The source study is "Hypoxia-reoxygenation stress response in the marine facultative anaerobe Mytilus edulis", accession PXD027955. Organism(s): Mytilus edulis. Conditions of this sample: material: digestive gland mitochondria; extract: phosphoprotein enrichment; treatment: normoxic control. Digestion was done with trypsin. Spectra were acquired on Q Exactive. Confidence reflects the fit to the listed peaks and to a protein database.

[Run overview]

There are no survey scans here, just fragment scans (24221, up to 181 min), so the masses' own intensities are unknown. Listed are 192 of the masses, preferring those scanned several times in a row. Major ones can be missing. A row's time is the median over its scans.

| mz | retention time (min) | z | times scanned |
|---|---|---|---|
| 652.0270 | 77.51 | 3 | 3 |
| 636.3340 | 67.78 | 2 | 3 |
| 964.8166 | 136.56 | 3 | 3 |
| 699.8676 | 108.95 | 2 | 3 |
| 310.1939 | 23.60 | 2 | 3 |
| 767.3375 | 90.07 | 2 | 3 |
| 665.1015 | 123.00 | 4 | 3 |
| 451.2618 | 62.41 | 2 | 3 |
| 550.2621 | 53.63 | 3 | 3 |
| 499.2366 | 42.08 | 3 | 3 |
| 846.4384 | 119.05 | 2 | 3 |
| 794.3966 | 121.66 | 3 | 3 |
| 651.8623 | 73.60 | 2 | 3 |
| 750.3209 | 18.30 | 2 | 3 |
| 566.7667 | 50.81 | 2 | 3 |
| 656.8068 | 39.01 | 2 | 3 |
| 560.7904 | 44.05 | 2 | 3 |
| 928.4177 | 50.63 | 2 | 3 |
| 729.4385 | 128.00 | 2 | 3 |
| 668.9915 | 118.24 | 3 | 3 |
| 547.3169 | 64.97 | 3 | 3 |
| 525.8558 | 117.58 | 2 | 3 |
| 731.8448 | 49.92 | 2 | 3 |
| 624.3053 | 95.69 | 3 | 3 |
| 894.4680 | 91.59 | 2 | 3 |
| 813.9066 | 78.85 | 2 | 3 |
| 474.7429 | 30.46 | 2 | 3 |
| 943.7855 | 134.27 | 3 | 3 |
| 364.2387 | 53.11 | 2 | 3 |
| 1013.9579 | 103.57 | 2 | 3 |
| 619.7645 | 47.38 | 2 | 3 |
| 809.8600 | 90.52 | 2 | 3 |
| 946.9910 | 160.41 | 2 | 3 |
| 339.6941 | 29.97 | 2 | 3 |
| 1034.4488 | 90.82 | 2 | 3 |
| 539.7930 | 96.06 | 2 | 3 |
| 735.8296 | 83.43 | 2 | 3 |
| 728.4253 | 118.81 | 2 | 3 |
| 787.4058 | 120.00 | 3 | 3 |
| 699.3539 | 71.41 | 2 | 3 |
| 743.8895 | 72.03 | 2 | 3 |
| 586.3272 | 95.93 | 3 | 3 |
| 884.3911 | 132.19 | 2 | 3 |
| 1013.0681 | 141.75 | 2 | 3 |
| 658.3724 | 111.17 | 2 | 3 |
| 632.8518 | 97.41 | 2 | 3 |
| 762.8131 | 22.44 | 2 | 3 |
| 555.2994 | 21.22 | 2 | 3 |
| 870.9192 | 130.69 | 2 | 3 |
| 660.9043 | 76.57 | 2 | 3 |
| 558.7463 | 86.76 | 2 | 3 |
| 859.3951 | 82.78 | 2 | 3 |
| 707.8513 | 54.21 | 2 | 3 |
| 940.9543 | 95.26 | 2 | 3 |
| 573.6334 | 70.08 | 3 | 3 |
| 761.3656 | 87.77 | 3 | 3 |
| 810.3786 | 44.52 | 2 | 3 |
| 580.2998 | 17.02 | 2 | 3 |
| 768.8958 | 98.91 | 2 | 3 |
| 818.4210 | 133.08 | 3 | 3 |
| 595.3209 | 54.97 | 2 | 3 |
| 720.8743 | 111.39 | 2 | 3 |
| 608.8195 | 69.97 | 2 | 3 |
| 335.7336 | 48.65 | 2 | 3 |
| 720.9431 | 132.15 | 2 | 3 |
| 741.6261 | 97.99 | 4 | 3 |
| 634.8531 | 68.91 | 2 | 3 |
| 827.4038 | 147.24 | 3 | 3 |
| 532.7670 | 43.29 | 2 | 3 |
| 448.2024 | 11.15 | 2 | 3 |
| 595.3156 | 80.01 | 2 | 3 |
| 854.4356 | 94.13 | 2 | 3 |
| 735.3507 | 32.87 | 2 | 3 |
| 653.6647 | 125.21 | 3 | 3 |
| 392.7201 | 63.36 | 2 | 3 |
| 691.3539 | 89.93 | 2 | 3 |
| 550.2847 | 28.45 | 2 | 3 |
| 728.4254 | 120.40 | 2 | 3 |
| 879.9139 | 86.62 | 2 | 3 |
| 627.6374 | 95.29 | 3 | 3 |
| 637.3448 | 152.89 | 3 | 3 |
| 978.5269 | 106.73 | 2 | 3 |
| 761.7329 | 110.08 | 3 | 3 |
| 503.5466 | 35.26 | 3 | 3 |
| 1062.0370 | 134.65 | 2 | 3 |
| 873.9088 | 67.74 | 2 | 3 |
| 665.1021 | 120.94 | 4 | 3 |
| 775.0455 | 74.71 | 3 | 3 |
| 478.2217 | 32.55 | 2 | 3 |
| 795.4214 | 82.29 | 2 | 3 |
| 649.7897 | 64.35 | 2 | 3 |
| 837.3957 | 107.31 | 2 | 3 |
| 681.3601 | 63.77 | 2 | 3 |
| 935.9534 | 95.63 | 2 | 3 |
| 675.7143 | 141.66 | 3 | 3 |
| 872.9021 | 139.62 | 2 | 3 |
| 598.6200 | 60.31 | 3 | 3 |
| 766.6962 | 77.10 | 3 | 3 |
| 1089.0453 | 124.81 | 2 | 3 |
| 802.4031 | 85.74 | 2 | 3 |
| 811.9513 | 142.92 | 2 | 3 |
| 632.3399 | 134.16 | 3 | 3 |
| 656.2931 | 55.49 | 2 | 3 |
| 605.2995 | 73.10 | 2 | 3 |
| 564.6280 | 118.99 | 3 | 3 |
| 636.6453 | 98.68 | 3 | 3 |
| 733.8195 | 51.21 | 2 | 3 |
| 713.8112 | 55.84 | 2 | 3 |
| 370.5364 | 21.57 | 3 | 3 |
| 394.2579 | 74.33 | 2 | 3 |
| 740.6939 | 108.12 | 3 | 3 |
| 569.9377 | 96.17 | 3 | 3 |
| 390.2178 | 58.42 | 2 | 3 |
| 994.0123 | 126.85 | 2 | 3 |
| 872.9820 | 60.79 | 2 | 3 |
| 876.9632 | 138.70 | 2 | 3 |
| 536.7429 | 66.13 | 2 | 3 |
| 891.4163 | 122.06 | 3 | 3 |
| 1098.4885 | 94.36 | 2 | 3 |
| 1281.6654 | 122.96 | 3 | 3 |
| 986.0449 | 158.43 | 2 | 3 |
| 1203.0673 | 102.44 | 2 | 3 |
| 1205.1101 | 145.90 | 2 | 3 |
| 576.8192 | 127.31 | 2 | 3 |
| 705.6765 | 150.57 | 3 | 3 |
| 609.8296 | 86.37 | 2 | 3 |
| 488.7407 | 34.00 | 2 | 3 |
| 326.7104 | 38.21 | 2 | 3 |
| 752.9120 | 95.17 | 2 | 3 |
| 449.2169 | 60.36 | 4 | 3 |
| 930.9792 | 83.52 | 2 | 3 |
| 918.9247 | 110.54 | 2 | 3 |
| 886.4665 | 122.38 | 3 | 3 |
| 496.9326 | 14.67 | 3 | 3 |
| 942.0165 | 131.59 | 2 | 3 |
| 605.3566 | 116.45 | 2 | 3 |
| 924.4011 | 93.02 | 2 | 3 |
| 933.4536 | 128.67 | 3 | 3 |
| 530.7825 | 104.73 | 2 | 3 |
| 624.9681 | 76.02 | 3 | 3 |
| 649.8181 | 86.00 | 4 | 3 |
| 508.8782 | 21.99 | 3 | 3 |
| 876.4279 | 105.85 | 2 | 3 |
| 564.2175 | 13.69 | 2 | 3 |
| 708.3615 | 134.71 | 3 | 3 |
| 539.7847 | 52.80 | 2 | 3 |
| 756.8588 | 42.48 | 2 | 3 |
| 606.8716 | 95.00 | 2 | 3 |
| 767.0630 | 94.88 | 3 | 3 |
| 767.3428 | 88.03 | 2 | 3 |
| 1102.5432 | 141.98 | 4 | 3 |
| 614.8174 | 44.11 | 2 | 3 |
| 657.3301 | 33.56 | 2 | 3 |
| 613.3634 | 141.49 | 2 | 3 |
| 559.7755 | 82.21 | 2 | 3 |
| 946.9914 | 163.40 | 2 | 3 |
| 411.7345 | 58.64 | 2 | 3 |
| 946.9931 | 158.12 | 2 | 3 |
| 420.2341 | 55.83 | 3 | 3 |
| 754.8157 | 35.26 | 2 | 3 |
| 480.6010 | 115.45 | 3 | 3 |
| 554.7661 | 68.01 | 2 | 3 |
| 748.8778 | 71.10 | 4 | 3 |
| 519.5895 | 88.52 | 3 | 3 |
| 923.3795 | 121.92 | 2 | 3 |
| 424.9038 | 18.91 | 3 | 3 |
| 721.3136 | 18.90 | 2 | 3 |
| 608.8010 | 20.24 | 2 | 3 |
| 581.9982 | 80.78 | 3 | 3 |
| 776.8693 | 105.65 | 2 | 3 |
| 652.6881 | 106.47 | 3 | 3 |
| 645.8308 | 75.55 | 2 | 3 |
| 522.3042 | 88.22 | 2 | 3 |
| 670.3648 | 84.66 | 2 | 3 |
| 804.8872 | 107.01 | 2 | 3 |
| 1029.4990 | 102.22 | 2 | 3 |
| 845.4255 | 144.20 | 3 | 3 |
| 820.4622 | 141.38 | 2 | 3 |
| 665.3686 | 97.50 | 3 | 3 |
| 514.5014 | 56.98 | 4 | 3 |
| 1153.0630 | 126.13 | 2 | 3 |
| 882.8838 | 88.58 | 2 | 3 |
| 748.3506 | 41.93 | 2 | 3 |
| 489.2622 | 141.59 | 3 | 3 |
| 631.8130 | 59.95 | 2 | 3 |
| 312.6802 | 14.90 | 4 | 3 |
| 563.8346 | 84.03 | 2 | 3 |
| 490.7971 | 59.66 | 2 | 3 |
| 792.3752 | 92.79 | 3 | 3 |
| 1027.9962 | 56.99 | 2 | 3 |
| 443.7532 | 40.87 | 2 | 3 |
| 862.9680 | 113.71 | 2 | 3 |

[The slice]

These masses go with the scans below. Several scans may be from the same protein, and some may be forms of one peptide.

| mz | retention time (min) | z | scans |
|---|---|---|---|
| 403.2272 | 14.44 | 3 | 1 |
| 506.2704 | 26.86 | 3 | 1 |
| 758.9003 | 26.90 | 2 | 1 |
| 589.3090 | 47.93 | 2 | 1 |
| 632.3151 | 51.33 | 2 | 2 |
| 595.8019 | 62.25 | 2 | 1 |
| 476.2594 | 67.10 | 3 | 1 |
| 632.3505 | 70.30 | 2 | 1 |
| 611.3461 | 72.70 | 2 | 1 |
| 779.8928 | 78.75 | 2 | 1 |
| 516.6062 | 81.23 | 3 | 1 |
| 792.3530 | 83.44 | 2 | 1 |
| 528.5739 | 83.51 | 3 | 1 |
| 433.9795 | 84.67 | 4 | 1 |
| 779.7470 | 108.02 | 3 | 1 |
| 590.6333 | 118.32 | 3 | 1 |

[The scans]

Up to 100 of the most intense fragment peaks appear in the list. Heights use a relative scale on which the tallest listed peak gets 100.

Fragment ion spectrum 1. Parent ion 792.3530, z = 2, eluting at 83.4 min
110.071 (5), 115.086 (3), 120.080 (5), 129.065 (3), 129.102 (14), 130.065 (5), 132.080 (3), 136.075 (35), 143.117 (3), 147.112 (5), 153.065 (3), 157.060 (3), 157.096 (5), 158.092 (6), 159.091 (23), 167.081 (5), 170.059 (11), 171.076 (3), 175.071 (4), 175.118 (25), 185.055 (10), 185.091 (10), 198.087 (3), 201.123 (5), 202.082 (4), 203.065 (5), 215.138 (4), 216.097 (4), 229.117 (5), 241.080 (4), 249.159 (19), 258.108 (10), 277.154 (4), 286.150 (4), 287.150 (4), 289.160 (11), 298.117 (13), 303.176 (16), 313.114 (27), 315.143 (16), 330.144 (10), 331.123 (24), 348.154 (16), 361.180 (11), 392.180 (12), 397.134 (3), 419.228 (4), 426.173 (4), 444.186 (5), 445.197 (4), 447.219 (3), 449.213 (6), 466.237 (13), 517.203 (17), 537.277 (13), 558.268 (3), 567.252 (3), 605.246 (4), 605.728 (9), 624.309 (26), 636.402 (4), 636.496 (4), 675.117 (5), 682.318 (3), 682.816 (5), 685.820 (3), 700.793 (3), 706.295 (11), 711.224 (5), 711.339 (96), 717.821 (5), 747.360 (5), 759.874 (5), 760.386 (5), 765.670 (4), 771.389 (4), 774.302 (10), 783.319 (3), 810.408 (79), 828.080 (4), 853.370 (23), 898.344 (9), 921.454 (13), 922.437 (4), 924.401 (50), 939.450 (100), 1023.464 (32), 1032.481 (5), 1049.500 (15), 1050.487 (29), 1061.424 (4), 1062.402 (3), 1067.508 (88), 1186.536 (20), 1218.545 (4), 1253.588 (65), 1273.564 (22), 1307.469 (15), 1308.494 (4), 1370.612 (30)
Fragment annotation: {"int(GA)": 129.065, "immonium Y": 136.075, "y1-NH3": 158.092, "immonium W": 159.091, "a2": 175.071, "y1": 175.118, "b2-H2O": 185.055, "int(SQ-H2O)": 198.087, "int(EV-CO)": 201.123, "b2": 203.065, "int(SQ)": 216.097, "int(EV)": 229.117, "int(QE)": 258.108, "y3-NH3": 286.150, "int(QW-CO)": 287.150, "y3": 303.176, "b3-H2O": 313.114, "int(QW)": 315.143, "b3": 331.123, "int(WQE-H2O)": 426.173, "int(WQE)": 444.186, "y4-NH3": 449.213, "y4": 466.237, "b4": 517.203, "y5": 537.277, "y6": 624.309, "y12-H2O²⁺": 682.318, "y12-NH3²⁺": 682.816, "y7": 711.339, "b6": 774.302, "y8": 810.408, "y9": 939.450, "y10-H2O": 1049.500, "y10-NH3": 1050.487, "y10": 1067.508, "y11": 1253.588}
Ranking:
1. DSQWQEVSSAYGAR - fairly high
Protein: MICOS complex subunit MIC60 (MEDL_49631, A0A8S3TUH2)

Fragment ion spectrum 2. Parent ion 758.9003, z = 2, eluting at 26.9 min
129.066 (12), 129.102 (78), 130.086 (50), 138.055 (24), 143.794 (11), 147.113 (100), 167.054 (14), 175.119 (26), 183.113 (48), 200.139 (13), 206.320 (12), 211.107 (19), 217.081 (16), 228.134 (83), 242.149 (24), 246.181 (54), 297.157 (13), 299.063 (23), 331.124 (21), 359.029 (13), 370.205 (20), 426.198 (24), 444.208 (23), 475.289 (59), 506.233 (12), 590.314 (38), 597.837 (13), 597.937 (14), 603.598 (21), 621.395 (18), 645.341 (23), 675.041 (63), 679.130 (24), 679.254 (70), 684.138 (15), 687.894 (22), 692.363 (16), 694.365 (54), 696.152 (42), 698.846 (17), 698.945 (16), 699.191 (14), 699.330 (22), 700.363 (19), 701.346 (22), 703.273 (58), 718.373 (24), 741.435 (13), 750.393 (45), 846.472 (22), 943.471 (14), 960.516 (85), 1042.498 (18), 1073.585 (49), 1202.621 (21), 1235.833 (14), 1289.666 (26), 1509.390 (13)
Fragment annotation: {"y1-H2O": 129.102, "y1-NH3": 130.086, "y1": 147.113, "a2": 200.139, "b2-NH3": 211.107, "int(SE)": 217.081, "b2": 228.134, "y2": 246.181, "b3-H2O": 297.157, "int(NSE)": 331.124, "b4-H2O": 426.198, "b4": 444.208, "y4": 475.289, "y5": 590.314, "y11²⁺": 645.341, "y6-H2O": 700.363, "y6-NH3": 701.346, "y6": 718.373, "precursor-NH3²⁺": 750.393, "y7": 846.472, "y8-NH3": 943.471, "y8": 960.516, "b9": 1042.498, "y9": 1073.585, "y10": 1202.621, "y11": 1289.666}
Ranking:
1. LNSELNKQDTQVK - high
Protein: MICOS complex subunit MIC60 (MEDL_49631, A0A8S3TUH2)

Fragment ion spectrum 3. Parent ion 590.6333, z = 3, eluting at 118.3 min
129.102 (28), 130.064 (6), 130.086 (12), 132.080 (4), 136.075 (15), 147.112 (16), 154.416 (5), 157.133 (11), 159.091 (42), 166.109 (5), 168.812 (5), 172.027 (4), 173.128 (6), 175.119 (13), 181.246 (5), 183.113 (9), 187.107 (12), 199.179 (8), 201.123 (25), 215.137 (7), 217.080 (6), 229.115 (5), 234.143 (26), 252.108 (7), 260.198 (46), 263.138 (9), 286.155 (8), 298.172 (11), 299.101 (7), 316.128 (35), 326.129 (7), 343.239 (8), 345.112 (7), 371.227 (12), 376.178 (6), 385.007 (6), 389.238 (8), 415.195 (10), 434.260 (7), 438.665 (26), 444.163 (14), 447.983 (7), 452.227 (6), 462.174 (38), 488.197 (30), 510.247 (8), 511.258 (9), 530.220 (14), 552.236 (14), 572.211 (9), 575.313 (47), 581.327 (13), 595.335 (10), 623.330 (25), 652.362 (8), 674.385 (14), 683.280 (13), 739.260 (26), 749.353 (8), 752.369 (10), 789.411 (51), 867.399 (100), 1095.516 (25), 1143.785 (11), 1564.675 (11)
Fragment annotation: {"y1-H2O": 129.102, "y1-NH3": 130.086, "y1": 147.112, "a2": 157.133, "immonium W": 159.091, "int(DI-CO)": 201.123, "int(DI)": 229.115, "y2": 260.198, "int(VW)": 286.155, "int(WE)": 316.128, "int(MHG)": 326.129, "y3-H2O": 371.227, "y3": 389.238, "int(VWE)": 415.195, "b5": 510.247, "int(DVWE)": 530.220, "y4": 575.313, "a6": 595.335, "b6": 623.330, "y5": 674.385, "b7": 752.369, "y6": 789.411, "b8": 867.399, "b10": 1095.516}
Ranking:
1. ALMHGIEDIDVWELK as its M+1 isotope - high
Protein: MICOS complex subunit MIC60 (MEDL_49631, A0A8S3TUH2)

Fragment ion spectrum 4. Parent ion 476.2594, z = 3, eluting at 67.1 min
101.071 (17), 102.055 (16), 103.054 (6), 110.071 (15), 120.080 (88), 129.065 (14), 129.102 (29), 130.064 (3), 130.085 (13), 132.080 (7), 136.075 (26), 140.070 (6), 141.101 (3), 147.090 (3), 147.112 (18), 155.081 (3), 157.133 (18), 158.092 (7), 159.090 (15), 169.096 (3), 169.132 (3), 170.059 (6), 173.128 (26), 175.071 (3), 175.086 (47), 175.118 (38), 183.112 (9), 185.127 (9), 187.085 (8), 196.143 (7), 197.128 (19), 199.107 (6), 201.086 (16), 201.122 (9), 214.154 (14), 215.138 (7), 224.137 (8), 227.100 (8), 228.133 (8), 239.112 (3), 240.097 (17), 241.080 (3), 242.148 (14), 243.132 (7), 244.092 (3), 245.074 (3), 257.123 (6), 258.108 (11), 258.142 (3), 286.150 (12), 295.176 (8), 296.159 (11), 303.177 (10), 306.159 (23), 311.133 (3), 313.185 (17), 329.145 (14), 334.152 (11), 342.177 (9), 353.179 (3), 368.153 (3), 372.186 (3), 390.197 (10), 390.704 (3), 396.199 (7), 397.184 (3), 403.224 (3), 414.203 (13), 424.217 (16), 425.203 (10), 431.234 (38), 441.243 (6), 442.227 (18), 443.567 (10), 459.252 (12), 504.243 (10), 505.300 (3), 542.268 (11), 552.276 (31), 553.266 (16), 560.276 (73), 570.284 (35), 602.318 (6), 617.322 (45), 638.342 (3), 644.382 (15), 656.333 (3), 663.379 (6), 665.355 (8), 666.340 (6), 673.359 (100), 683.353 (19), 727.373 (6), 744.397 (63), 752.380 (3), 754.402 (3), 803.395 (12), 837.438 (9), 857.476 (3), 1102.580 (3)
Fragment annotation: {"a1": 101.071, "immonium E": 102.055, "int(LA-CO)": 157.133, "y1-NH3": 158.092, "y1": 175.118, "int(LA)": 185.127, "int(AE)": 201.086, "a2": 214.154, "int(LE-CO)": 215.138, "b2-H2O": 224.137, "int(EQ-H2O)": 240.097, "b2": 242.148, "int(LE)": 243.132, "int(QQ)": 257.123, "int(EQ)": 258.108, "y2-NH3": 286.150, "b3-H2O": 295.176, "b3-NH3": 296.159, "y2": 303.177, "int(AEQ-H2O)": 311.133, "b3": 313.185, "int(AEQ)": 329.145, "y3-NH3": 414.203, "b4-H2O": 424.217, "b4-NH3": 425.203, "y3": 431.234, "b4": 442.227, "y4-H2O": 542.268, "b5-H2O": 552.276, "y4": 560.276, "b5": 570.284, "y5-NH3": 656.333, "b6-H2O": 665.355, "b6-NH3": 666.340, "y5": 673.359, "y6-NH3": 727.373, "y6": 744.397, "b7": 754.402, "y7": 857.476}
Ranking:
1. QLAEQIALEQQR - high
Protein: MICOS complex subunit MIC60 (MEDL_49631, A0A8S3TUH2)

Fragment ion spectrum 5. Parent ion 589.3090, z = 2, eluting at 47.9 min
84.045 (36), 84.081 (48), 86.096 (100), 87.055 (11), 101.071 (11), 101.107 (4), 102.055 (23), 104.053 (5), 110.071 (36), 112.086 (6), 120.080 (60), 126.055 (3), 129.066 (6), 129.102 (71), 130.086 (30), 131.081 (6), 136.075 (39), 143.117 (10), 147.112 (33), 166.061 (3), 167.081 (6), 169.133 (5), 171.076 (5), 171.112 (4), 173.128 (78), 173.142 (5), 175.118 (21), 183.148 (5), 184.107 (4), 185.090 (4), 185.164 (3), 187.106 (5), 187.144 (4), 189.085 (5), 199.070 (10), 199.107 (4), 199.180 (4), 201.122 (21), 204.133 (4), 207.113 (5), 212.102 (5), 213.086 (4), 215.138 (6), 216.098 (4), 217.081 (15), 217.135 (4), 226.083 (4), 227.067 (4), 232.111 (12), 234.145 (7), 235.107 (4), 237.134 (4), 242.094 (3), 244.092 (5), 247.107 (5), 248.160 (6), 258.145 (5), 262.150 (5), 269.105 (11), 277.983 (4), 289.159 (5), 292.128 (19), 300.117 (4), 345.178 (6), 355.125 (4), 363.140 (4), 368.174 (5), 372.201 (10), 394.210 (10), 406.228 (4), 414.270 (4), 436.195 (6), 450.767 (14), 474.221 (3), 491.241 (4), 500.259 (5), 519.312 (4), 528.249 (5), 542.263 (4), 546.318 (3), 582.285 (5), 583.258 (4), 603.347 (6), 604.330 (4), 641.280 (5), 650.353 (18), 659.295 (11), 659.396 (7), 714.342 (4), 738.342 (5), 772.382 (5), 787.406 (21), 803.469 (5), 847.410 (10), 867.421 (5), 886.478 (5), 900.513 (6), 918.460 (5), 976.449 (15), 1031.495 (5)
Fragment annotation: {"immonium K-NH3": 84.081, "immonium L/I": 86.096, "immonium K": 101.107, "immonium M": 104.053, "immonium H": 110.071, "immonium F": 120.080, "y1-H2O": 129.102, "y1-NH3": 130.086, "y1": 147.112, "y2": 248.160, "b3": 292.128, "int(VHM)": 368.174, "y7²⁺": 394.210, "y4": 406.228, "a5": 500.259, "y5": 519.312, "b5": 528.249, "b6-H2O": 641.280, "y6": 650.353, "b6": 659.295, "b7": 772.382, "y7": 787.406, "y8": 886.478, "b10": 1031.495}
Ranking:
1. SGFVHMIASTK - fairly high
Protein: Torsin (MEDL_64158, A0A8S3V417)

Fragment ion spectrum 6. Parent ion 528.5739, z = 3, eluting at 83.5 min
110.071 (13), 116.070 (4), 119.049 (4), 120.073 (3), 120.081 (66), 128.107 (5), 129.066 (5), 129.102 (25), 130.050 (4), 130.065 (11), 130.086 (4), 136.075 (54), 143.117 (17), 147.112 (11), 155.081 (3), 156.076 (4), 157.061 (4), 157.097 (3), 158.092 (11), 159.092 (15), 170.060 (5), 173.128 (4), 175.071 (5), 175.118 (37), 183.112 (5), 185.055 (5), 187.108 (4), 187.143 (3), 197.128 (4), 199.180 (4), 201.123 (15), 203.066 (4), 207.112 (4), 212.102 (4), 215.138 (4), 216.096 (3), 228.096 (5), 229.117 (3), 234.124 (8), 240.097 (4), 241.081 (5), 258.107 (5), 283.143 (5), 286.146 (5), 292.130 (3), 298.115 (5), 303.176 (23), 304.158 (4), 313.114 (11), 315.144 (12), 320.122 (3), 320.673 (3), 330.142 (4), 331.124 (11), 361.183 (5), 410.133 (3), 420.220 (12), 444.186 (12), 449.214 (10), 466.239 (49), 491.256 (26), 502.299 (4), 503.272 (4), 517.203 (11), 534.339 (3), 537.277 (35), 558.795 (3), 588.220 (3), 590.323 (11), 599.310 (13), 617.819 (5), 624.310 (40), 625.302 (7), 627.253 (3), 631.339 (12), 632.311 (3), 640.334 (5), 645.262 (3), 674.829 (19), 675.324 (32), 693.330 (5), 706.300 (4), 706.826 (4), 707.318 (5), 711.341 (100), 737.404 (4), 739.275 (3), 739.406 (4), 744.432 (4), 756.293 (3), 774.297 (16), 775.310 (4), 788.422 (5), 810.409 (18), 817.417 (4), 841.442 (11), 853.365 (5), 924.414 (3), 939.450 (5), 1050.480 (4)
Same neutral mass as scan 1, at another charge and at about the same time. Shared peaks include that scan's y1, y3, y4, y5, y6, y7, y8 and y9.
Fragment annotation: {"int(GA)": 129.066, "immonium Y": 136.075, "y1-NH3": 158.092, "immonium W": 159.092, "a2": 175.071, "y1": 175.118, "b2-H2O": 185.055, "int(VS)": 187.108, "int(EV-CO)": 201.123, "b2": 203.066, "int(SQ)": 216.096, "int(EV)": 229.117, "int(QE-H2O)": 240.097, "int(QE)": 258.107, "int(AYG)": 292.130, "y3": 303.176, "b3-H2O": 313.114, "int(QW)": 315.144, "b3": 331.124, "int(WQE)": 444.186, "y4-NH3": 449.214, "y4": 466.239, "b4": 517.203, "y5": 537.277, "y6": 624.310, "b5-H2O": 627.253, "b5": 645.262, "y7-H2O": 693.330, "y7": 711.341, "b6-H2O": 756.293, "b6": 774.297, "y8": 810.409, "y9": 939.450, "y10-NH3": 1050.480}
Ranking:
1. DSQWQEVSSAYGAR - high
Protein: MICOS complex subunit MIC60 (MEDL_49631, A0A8S3TUH2)

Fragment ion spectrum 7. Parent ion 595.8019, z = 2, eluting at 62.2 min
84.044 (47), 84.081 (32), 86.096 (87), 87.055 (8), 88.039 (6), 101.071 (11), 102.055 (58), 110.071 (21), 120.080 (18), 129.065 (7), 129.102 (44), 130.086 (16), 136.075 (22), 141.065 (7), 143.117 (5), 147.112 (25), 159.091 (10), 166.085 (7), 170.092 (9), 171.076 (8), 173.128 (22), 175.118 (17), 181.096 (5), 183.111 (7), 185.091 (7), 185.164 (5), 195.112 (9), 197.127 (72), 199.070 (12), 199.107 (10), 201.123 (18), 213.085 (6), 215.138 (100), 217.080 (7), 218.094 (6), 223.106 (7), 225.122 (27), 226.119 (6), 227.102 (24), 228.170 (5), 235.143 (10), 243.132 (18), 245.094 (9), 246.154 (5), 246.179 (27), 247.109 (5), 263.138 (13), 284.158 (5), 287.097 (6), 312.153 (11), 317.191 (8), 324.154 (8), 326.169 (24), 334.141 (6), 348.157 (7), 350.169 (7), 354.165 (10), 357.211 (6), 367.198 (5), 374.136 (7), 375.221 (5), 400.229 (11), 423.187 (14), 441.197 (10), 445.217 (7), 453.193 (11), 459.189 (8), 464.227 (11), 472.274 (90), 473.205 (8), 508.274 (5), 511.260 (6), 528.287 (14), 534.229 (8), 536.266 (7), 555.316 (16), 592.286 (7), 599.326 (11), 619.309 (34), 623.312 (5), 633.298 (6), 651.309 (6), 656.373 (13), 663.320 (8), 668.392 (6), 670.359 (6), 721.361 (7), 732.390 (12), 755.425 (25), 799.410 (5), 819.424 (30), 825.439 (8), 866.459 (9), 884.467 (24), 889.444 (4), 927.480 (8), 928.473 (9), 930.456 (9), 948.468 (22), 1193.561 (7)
Fragment annotation: {"immonium E-H2O": 84.044, "immonium K-NH3": 84.081, "immonium L/I": 86.096, "a1": 102.055, "y1-H2O": 129.102, "y1-NH3": 130.086, "y1": 147.112, "a2": 215.138, "b2-H2O": 225.122, "y2-H2O": 228.170, "b2": 243.132, "y2": 246.179, "int(PEV)": 326.169, "int(SIM(ox))": 348.157, "b3-H2O": 354.165, "y3-H2O": 357.211, "int(M(ox)PE)": 374.136, "y3": 375.221, "b4-H2O": 441.197, "y4": 472.274, "int(M(ox)PEV)": 473.205, "y5": 619.309, "y6-CH4SO": 668.392, "y6": 732.390, "y7-CH4SO": 755.425, "y7": 819.424, "y8-CH4SO": 884.467, "y8-H2O": 930.456, "y8": 948.468}
Ranking:
1. ELESIM(ox)PEVK - high
Protein: MICOS complex subunit MIC60 (MEDL_49631, A0A8S3TUH2)
Likely interfering peptide: ELGHDVKDEGLPPEEAAQM(ox)AAR, charge 4, m/z 595.54; its peaks: y1 175.118, y2 246.154, y3 317.191, y4 464.227, y5 592.286, b6 651.309, y6 663.320

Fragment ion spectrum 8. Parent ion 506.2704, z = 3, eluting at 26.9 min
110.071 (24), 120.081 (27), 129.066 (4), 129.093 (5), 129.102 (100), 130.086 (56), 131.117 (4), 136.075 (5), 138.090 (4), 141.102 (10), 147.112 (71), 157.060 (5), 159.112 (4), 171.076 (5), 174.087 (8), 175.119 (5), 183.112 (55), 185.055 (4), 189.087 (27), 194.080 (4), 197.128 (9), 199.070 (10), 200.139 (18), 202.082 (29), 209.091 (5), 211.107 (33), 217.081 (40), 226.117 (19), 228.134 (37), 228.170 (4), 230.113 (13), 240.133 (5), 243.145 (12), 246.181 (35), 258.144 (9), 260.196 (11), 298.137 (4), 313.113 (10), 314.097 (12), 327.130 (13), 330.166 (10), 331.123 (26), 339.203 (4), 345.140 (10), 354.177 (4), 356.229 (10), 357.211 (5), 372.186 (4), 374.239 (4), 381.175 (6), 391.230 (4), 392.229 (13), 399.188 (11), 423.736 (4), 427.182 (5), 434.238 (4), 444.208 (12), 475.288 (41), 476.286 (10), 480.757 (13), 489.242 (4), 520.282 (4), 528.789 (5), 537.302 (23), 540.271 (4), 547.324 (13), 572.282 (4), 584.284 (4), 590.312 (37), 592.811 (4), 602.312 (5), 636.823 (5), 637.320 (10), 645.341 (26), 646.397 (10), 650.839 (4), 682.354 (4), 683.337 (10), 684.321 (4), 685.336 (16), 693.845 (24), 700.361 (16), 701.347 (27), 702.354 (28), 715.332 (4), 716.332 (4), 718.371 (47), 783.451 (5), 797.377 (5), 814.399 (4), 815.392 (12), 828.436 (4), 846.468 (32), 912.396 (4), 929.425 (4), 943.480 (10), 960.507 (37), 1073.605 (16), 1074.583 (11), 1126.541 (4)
Same neutral mass as scan 2, in a different charge state and at about the same time. Shared peaks include that scan's y2, y4, y5, y6, y7, y8, y9 and y11²⁺.
Fragment annotation: {"y1-H2O": 129.102, "y1-NH3": 130.086, "y1": 147.112, "int(NS-CO)": 174.087, "int(SE-CO)": 189.087, "int(SE-H2O)": 199.070, "a2": 200.139, "int(NS)": 202.082, "b2-NH3": 211.107, "int(SE)": 217.081, "b2": 228.134, "y2-H2O": 228.170, "int(TQ)": 230.113, "int(NK)": 243.145, "y2": 246.181, "b3-NH3": 298.137, "int(NSE-H2O)": 313.113, "int(QDT-H2O)": 327.130, "int(SEL)": 330.166, "int(NSE)": 331.123, "int(QDT)": 345.140, "y3-H2O": 356.229, "y3-NH3": 357.211, "int(KQD)": 372.186, "y3": 374.239, "y7²⁺": 423.736, "b4-NH3": 427.182, "b4": 444.208, "y4": 475.288, "y8²⁺": 480.757, "y9-NH3²⁺": 528.789, "y9²⁺": 537.302, "b5-NH3": 540.271, "b10²⁺": 572.282, "y5": 590.312, "y10-H2O²⁺": 592.811, "y11-NH3²⁺": 636.823, "y11²⁺": 645.341, "y12-NH3²⁺": 693.845, "y6-H2O": 700.361, "y6-NH3": 701.347, "y12²⁺": 702.354, "y6": 718.371, "y7": 846.468, "y8-NH3": 943.480, "y8": 960.507, "y9": 1073.605, "b10-NH3": 1126.541}
Ranking:
1. LNSELNKQDTQVK - high
Protein: MICOS complex subunit MIC60 (MEDL_49631, A0A8S3TUH2)

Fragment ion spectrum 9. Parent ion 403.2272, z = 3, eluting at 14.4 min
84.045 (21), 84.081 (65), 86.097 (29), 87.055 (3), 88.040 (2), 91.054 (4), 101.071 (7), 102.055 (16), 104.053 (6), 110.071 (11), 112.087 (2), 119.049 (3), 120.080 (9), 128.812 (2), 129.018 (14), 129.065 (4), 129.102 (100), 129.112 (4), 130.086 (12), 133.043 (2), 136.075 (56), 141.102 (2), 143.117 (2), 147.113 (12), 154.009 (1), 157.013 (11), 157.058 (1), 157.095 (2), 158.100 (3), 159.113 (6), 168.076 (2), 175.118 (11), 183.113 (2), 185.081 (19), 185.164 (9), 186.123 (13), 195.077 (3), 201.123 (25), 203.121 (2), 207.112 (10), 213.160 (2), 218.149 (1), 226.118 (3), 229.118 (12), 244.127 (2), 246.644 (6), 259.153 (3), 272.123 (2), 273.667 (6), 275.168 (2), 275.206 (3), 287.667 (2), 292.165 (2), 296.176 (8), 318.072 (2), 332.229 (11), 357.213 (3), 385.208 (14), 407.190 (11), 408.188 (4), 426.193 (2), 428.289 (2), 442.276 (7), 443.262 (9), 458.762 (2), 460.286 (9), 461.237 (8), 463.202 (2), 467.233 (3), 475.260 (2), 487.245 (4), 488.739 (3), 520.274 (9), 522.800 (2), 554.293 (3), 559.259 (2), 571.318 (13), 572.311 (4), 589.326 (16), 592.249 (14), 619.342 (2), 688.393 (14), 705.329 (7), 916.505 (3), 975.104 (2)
Fragment annotation: {"immonium E-H2O": 84.045, "immonium K-NH3": 84.081, "immonium L/I": 86.097, "immonium D": 88.040, "immonium Q": 101.071, "immonium E": 102.055, "y1-H2O": 129.102, "y1-NH3": 130.086, "immonium Y": 136.075, "y1": 147.113, "y2": 275.206, "b2": 292.165, "y3": 332.229, "int(KDL)": 357.213, "b3": 407.190, "y4-H2O": 442.276, "y4-NH3": 443.262, "y8²⁺": 458.762, "y4": 460.286, "b8²⁺": 467.233, "b4": 520.274, "y9²⁺": 522.800, "y5-H2O": 571.318, "y5": 589.326, "b5": 619.342, "y6": 688.393, "y8": 916.505}
Ranking:
1. YKDLVEQGKK - high
Protein: MICOS complex subunit MIC60 (MEDL_49631, A0A8S3TUH2)

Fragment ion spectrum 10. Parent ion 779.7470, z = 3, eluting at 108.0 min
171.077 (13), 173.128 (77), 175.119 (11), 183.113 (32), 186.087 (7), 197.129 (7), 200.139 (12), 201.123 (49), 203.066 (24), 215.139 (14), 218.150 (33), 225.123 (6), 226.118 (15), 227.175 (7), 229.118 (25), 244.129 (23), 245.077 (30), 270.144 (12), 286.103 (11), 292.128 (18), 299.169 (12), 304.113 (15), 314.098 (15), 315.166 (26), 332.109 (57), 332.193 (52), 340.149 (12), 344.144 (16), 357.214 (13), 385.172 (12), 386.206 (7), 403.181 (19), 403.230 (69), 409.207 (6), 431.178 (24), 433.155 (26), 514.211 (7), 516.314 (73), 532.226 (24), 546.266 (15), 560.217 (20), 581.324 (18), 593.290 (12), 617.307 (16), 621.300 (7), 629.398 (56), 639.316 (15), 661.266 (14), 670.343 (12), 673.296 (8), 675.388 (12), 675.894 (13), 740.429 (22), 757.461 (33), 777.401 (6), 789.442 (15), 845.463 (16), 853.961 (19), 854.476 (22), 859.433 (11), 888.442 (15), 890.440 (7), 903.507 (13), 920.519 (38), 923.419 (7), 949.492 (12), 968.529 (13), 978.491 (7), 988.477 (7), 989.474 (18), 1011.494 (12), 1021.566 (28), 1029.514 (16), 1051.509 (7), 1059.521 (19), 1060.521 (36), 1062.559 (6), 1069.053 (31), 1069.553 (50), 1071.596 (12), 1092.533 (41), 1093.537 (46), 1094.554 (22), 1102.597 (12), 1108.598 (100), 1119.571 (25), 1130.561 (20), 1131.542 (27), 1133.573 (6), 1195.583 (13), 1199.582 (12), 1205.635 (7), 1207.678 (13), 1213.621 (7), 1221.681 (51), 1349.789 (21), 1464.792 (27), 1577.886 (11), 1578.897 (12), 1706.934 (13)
Fragment annotation: {"a2": 173.128, "b2-H2O": 183.113, "int(AN)": 186.087, "y2-H2O": 200.139, "b2": 201.123, "int(SD)": 203.066, "y2": 218.150, "int(IL)": 227.175, "int(EV)": 229.118, "int(DK)": 244.129, "int(DE)": 245.077, "b3-H2O": 270.144, "int(TSD-H2O)": 286.103, "int(YQ)": 292.128, "int(LAN)": 299.169, "int(TSD)": 304.113, "int(SDE-H2O)": 314.098, "y3-NH3": 315.166, "int(SDE)": 332.109, "y3": 332.193, "int(DEV)": 344.144, "int(LDK)": 357.214, "b4-H2O": 385.172, "y4-NH3": 386.206, "b4": 403.181, "y4": 403.230, "int(SDEV)": 431.178, "int(TSDE)": 433.155, "b5-H2O": 514.211, "y5": 516.314, "b5": 532.226, "y6": 629.398, "y12²⁺": 675.388, "y12²⁺ isotope": 675.894, "y7-NH3": 740.429, "y7": 757.461, "y14²⁺": 789.442, "y15-NH3²⁺": 845.463, "y15²⁺": 853.961, "y16²⁺": 903.507, "y8": 920.519, "y9": 1021.566, "y19²⁺": 1069.053, "y19²⁺ isotope": 1069.553, "y10": 1108.598, "y20²⁺": 1119.571, "y11": 1221.681, "y12": 1349.789, "y13": 1464.792, "y14": 1577.886, "y14 isotope": 1578.897, "y15": 1706.934}
Ranking:
1. VTSDEVELDKLSTYQILANAK - high
Protein: MICOS complex subunit MIC60 (MEDL_49631, A0A8S3TUH2)

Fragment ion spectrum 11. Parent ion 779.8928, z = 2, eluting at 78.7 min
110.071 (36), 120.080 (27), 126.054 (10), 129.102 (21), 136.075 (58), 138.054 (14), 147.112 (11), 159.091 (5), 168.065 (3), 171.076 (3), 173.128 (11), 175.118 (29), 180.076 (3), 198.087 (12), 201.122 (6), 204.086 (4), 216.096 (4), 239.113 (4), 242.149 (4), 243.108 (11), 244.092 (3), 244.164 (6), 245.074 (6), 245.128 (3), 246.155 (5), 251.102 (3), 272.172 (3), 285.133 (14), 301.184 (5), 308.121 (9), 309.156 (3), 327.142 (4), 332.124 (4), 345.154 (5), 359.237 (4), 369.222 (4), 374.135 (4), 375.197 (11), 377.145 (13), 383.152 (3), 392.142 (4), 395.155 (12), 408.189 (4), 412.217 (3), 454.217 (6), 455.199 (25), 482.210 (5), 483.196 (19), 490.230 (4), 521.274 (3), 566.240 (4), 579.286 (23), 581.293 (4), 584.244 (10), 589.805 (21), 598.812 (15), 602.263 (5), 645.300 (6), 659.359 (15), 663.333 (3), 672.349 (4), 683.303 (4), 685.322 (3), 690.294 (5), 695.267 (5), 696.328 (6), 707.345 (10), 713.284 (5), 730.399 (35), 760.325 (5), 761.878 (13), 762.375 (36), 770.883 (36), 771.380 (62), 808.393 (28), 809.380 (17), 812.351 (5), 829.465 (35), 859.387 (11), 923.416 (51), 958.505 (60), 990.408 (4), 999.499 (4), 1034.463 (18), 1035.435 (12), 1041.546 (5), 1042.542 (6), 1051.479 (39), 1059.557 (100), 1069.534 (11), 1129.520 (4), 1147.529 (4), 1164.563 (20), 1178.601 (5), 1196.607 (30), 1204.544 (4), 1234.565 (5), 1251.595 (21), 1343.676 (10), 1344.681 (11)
Fragment annotation: {"immonium H": 110.071, "immonium F": 120.080, "immonium W": 159.091, "y1": 175.118, "b2-H2O": 198.087, "b2": 216.096, "int(HT)": 239.113, "y2": 246.155, "int(FH)": 285.133, "b3-H2O": 345.154, "y3": 359.237, "b4-H2O": 482.210, "b4-NH3": 483.196, "y9-H2O²⁺": 521.274, "b5-NH3": 584.244, "y10-H2O²⁺": 589.805, "y10²⁺": 598.812, "y5": 659.359, "y11-H2O²⁺": 663.333, "y11²⁺": 672.349, "y12-NH3²⁺": 707.345, "b6-NH3": 713.284, "y6": 730.399, "precursor-H2O²⁺": 770.883, "precursor-NH3²⁺": 771.380, "b7-NH3": 812.351, "y7": 829.465, "y8": 958.505, "y9-H2O": 1041.546, "y9-NH3": 1042.542, "y9": 1059.557, "y10-H2O": 1178.601, "y10": 1196.607, "y11": 1343.676, "y11 isotope": 1344.681}
Ranking:
1. QSFHTEVANWIAR - high
Protein: MICOS complex subunit MIC60 (MEDL_49631, A0A8S3TUH2)

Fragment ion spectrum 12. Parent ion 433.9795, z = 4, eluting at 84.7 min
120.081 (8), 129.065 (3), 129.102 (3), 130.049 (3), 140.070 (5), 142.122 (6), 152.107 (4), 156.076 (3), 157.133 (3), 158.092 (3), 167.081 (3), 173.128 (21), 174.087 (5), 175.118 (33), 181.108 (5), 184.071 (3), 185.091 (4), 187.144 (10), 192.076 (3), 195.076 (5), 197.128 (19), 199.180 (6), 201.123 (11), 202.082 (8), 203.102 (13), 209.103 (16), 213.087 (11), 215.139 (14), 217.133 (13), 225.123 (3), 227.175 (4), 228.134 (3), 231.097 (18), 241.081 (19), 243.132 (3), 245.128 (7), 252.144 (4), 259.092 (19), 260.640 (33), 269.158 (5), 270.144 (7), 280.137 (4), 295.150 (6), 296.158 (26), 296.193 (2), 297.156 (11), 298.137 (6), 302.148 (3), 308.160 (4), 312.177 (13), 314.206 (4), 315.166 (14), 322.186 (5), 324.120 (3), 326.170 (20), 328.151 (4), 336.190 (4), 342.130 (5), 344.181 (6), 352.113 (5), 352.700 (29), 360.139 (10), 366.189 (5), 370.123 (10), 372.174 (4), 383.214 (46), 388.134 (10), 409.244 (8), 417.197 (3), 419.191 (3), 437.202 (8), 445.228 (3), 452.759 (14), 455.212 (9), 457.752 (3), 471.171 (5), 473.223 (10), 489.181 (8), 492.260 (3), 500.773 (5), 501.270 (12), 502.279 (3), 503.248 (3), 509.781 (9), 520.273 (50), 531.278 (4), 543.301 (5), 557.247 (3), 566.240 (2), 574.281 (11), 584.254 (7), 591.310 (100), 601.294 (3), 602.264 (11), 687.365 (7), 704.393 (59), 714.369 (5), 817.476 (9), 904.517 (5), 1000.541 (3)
Fragment annotation: {"y1-NH3": 158.092, "int(SL-CO)": 173.128, "int(NS-CO)": 174.087, "y1": 175.118, "int(AH-CO)": 181.108, "int(NS-H2O)": 184.071, "a2": 187.144, "b2-H2O": 197.128, "int(LI-CO)": 199.180, "int(SL)": 201.123, "int(NS)": 202.082, "int(TE-CO)": 203.102, "int(AH)": 209.103, "int(TE-H2O)": 213.087, "b2": 215.139, "int(EL-H2O)": 225.123, "int(LI)": 227.175, "int(LN)": 228.134, "int(TE)": 231.097, "int(EE-H2O)": 241.081, "int(EL)": 243.132, "int(EE)": 259.092, "y4²⁺": 260.640, "int(AHA)": 280.137, "y2-NH3": 295.150, "y5²⁺": 296.158, "int(LNS-H2O)": 297.156, "y2": 312.177, "int(SLI)": 314.206, "int(LNS)": 315.166, "int(IAH)": 322.186, "b3-H2O": 326.170, "int(TEE-H2O)": 342.130, "b3": 344.181, "y6²⁺": 352.700, "int(TEE)": 360.139, "y3-NH3": 366.189, "int(EEE-H2O)": 370.123, "int(EEL)": 372.174, "y3": 383.214, "int(EEE)": 388.134, "y7²⁺": 409.244, "int(AHAH)": 417.197, "a4": 445.228, "y8²⁺": 452.759, "b4-H2O": 455.212, "b4": 473.223, "int(TEEE)": 489.181, "y9-H2O²⁺": 500.773, "y9-NH3²⁺": 501.270, "y4-NH3": 503.248, "y9²⁺": 509.781, "y4": 520.273, "y5-NH3": 574.281, "b5-H2O": 584.254, "y5": 591.310, "b5": 602.264, "y6-NH3": 687.365, "y6": 704.393, "y7": 817.476, "y8": 904.517, "y9-H2O": 1000.541}
Ranking:
1. LTEEELNSLIAHAHR - high
Protein: MICOS complex subunit MIC60 (MEDL_49631, A0A8S3TUH2)

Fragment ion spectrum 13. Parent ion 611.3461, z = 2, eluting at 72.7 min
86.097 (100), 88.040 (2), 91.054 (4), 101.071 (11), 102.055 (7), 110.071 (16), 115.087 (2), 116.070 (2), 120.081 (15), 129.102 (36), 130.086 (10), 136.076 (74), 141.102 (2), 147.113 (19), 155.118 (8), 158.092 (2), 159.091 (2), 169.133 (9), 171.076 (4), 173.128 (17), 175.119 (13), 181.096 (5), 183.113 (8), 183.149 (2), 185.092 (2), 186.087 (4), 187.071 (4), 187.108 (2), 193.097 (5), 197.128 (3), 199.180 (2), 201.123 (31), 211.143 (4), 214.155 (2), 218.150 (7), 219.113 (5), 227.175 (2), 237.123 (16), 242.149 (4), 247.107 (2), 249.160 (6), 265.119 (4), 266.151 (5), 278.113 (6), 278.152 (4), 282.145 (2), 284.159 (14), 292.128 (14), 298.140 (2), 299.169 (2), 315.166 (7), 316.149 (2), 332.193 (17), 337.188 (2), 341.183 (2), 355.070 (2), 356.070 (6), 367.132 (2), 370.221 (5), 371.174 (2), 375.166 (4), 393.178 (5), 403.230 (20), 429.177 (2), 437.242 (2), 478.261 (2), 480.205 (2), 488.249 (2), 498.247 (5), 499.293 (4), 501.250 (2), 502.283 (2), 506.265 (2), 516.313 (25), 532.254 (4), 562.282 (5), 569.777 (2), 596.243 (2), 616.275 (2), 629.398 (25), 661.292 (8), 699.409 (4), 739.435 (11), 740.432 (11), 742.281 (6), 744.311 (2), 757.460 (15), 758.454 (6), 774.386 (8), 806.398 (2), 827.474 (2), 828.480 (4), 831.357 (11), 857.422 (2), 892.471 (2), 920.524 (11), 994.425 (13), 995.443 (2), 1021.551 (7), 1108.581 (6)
Against scan 10, this peptide measures about 1115.54 Da lighter. The peaks in common include that scan's y2, y3, y4, y5, y6, y7 and y8.
Fragment annotation: {"immonium L/I": 86.097, "immonium Q": 101.071, "y1-H2O": 129.102, "y1-NH3": 130.086, "immonium Y": 136.076, "y1": 147.113, "int(AN-CO)": 158.092, "a2": 173.128, "b2-H2O": 183.113, "int(AN)": 186.087, "int(IL-CO)": 199.180, "b2": 201.123, "int(QI-CO)": 214.155, "y2": 218.150, "int(IL)": 227.175, "int(TY-CO)": 237.123, "int(QI)": 242.149, "int(TY-H2O)": 247.107, "int(TY)": 265.119, "b3-H2O": 284.159, "int(YQ)": 292.128, "int(LAN)": 299.169, "y3-NH3": 315.166, "y3": 332.193, "int(TYQ-H2O)": 375.166, "int(TYQ)": 393.178, "y4": 403.230, "int(STYQ)": 480.205, "y9-H2O²⁺": 502.283, "y5": 516.313, "y6": 629.398, "y7-NH3": 740.432, "y7": 757.460, "y8": 920.524}
Ranking:
1. LSTYQILANAK - high
Protein: MICOS complex subunit MIC60 (MEDL_49631, A0A8S3TUH2)

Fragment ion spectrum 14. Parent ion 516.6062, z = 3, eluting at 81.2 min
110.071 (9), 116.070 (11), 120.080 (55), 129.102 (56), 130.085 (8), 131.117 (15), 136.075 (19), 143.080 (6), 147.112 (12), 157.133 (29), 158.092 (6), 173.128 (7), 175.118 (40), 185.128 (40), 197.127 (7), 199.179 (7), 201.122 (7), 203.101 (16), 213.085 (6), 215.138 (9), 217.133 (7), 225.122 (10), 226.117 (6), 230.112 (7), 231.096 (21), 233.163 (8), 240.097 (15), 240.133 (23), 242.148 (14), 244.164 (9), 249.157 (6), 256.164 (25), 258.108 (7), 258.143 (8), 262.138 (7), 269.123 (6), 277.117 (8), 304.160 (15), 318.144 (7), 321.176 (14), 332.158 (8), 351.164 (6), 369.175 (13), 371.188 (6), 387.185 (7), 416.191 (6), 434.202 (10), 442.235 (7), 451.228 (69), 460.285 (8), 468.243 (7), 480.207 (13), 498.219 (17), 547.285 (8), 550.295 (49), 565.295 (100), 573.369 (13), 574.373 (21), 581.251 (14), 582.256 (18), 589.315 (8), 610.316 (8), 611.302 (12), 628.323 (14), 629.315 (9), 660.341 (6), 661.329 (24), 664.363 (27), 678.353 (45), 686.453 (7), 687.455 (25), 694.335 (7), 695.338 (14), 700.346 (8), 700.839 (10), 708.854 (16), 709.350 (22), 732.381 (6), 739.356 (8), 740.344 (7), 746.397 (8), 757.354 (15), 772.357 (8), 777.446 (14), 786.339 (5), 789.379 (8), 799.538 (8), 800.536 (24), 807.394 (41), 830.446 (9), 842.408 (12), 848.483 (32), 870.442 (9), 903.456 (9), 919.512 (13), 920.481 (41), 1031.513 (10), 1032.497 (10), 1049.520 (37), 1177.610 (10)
Fragment annotation: {"immonium F": 120.080, "y1-NH3": 158.092, "y1": 175.118, "b2-NH3": 225.122, "y3²⁺": 226.117, "b2": 242.148, "y2": 304.160, "int(EKE-H2O)": 369.175, "b3": 371.188, "int(EKE)": 387.185, "y3-NH3": 434.202, "y3": 451.228, "y4": 550.295, "y9²⁺": 589.315, "b5-H2O": 610.316, "b5-NH3": 611.302, "b5": 628.323, "y5-H2O": 660.341, "y5-NH3": 661.329, "y5": 678.353, "y11-H2O²⁺": 708.854, "y11-NH3²⁺": 709.350, "y6-H2O": 789.379, "y6": 807.394, "y7-NH3": 903.456, "y7": 920.481, "y8-H2O": 1031.513, "y8-NH3": 1032.497, "y8": 1049.520, "y9": 1177.610}
Ranking:
1. IQEKELEQVFER - high
Protein: MICOS complex subunit MIC60 (MEDL_49631, A0A8S3TUH2)
Likely interfering peptide: LAALVPFSSK, charge 2, m/z 516.81; its peaks: y1 147.112, b2 185.128, b3 256.164, y3 321.176, y4 468.243, y5 565.295, y6 664.363, y7 777.446, y8 848.483

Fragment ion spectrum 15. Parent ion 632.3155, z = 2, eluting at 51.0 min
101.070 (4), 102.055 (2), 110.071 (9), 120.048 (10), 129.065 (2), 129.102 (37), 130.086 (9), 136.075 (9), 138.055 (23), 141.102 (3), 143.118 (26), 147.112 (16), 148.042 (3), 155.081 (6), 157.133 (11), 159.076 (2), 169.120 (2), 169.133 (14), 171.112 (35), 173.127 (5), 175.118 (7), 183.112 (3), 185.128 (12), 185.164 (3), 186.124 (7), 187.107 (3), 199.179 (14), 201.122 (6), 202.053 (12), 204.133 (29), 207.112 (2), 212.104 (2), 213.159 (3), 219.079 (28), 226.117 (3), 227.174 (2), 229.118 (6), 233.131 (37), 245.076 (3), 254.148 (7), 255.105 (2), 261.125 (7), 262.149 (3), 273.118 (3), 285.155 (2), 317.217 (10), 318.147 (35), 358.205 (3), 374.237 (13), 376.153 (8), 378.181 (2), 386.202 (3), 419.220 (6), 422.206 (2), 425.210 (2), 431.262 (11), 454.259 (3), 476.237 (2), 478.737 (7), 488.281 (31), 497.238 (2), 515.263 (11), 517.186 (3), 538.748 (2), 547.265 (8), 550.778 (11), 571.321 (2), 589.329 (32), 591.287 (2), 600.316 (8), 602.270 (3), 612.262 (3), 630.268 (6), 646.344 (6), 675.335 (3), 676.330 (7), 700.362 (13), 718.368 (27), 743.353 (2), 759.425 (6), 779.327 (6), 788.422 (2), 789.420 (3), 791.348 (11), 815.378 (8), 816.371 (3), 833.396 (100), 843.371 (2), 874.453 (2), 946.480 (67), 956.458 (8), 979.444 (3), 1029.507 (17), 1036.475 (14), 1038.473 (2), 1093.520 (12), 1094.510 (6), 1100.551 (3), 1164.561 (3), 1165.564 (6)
Fragment annotation: {"immonium E": 102.055, "y1-H2O": 129.102, "y1-NH3": 130.086, "a2": 143.118, "y1": 147.112, "int(TG)": 159.076, "b2": 171.112, "y2-H2O": 186.124, "y2-NH3": 187.107, "int(ID-CO)": 201.122, "y2": 204.133, "int(AM(ox))": 219.079, "int(ID)": 229.118, "int(M(ox)I-CO)": 233.131, "int(DE)": 245.076, "b3-CH4SO": 254.148, "int(M(ox)I)": 261.125, "int(TGGG)": 273.118, "int(GGGL)": 285.155, "y3": 317.217, "b3": 318.147, "y4": 374.237, "int(M(ox)ID)": 376.153, "y5": 431.262, "y6": 488.281, "y11-CH4SO²⁺": 515.263, "y11-NH3²⁺": 538.748, "y11²⁺": 547.265, "y7-H2O": 571.321, "y7": 589.329, "precursor-CH4SO²⁺": 600.316, "y8-H2O": 700.362, "y8": 718.368, "y9-NH3": 816.371, "y9": 833.396, "y10": 946.480, "y11": 1093.520, "y12-CH4SO": 1100.551, "y12": 1164.561}
Ranking:
1. VAM(ox)IDETGGGLGK - high
Protein: MICOS complex subunit MIC60 (MEDL_49631, A0A8S3TUH2)

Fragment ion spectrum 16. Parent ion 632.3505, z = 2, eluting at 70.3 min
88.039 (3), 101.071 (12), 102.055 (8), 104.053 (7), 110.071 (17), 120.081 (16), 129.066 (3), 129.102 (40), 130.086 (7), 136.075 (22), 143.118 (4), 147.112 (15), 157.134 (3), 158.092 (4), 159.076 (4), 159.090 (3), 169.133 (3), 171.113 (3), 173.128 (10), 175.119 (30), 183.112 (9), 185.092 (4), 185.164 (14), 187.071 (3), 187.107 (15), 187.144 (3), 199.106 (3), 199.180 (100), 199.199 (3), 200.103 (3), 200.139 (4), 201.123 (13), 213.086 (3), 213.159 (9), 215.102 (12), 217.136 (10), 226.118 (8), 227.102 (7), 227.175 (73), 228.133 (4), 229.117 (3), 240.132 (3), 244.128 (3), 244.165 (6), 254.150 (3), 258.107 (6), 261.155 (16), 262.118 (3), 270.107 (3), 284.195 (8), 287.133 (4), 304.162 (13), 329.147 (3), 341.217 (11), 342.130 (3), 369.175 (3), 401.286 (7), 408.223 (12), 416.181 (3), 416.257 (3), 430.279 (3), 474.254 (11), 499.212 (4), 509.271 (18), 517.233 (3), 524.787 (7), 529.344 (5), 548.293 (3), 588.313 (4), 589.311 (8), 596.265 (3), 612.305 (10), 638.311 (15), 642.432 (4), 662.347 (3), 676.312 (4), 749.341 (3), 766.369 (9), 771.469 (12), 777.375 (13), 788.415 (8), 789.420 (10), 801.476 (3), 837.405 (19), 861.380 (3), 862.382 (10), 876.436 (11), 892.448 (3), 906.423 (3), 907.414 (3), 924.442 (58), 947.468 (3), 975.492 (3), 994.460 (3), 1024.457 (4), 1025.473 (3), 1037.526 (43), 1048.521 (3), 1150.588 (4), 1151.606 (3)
Fragment annotation: {"immonium Q": 101.071, "immonium E": 102.055, "immonium F": 120.081, "y1-H2O": 129.102, "y1-NH3": 130.086, "y1": 147.112, "int(SA)": 159.076, "int(IS-CO)": 173.128, "int(IS-H2O)": 183.112, "a2": 199.180, "int(AQ)": 200.103, "int(IS)": 201.123, "b2": 227.175, "y2-NH3": 244.128, "int(QE)": 258.107, "y2": 261.155, "int(FN)": 262.118, "int(SAQ)": 287.133, "int(AQE)": 329.147, "y3": 408.223, "y4": 509.271, "y5": 638.311, "y6-NH3": 749.341, "y6": 766.369, "y7": 837.405, "y8-H2O": 906.423, "y8-NH3": 907.414, "y8": 924.442, "y9": 1037.526}
Ranking:
1. ILISAQETFNK - high
Protein: MICOS complex subunit MIC60 (MEDL_49631, A0A8S3TUH2)

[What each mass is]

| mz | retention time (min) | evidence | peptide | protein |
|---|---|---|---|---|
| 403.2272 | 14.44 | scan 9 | YKDLVEQGKK | MICOS complex subunit MIC60 (A0A8S3TUH2) |
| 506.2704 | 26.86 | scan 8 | LNSELNKQDTQVK | MICOS complex subunit MIC60 (A0A8S3TUH2) |
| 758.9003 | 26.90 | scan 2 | LNSELNKQDTQVK | MICOS complex subunit MIC60 (A0A8S3TUH2) |
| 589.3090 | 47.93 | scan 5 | SGFVHMIASTK | Torsin (A0A8S3V417) |
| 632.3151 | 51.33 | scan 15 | VAM(ox)IDETGGGLGK | MICOS complex subunit MIC60 (A0A8S3TUH2) |
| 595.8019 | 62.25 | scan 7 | ELESIM(ox)PEVK | MICOS complex subunit MIC60 (A0A8S3TUH2) |
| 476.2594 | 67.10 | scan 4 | QLAEQIALEQQR | MICOS complex subunit MIC60 (A0A8S3TUH2) |
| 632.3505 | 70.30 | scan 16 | ILISAQETFNK | MICOS complex subunit MIC60 (A0A8S3TUH2) |
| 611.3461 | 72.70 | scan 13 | LSTYQILANAK | MICOS complex subunit MIC60 (A0A8S3TUH2) |
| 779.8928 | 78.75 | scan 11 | QSFHTEVANWIAR | MICOS complex subunit MIC60 (A0A8S3TUH2) |
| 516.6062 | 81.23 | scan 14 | IQEKELEQVFER | MICOS complex subunit MIC60 (A0A8S3TUH2) |
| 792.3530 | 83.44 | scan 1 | DSQWQEVSSAYGAR | MICOS complex subunit MIC60 (A0A8S3TUH2) |
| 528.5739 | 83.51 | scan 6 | DSQWQEVSSAYGAR | MICOS complex subunit MIC60 (A0A8S3TUH2) |
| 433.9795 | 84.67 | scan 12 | LTEEELNSLIAHAHR | MICOS complex subunit MIC60 (A0A8S3TUH2) |
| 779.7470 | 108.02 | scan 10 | VTSDEVELDKLSTYQILANAK | MICOS complex subunit MIC60 (A0A8S3TUH2) |
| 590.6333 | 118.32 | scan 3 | ALMHGIEDIDVWELK as its M+1 isotope | MICOS complex subunit MIC60 (A0A8S3TUH2) |

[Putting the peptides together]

- Scans 1, 2, 3, 4, 6, 7, 8, 9, 10, 11, 12, 13, 14, 15 and 16: 13 peptides of MICOS complex subunit MIC60 (MEDL_49631, A0A8S3TUH2). These scans cover residues 232-245, 284-307, 319-328, 333-342, 351-365, 373-384, 455-466, 477-489, 523-537, 594-606 and 625-645 of its 704 residues.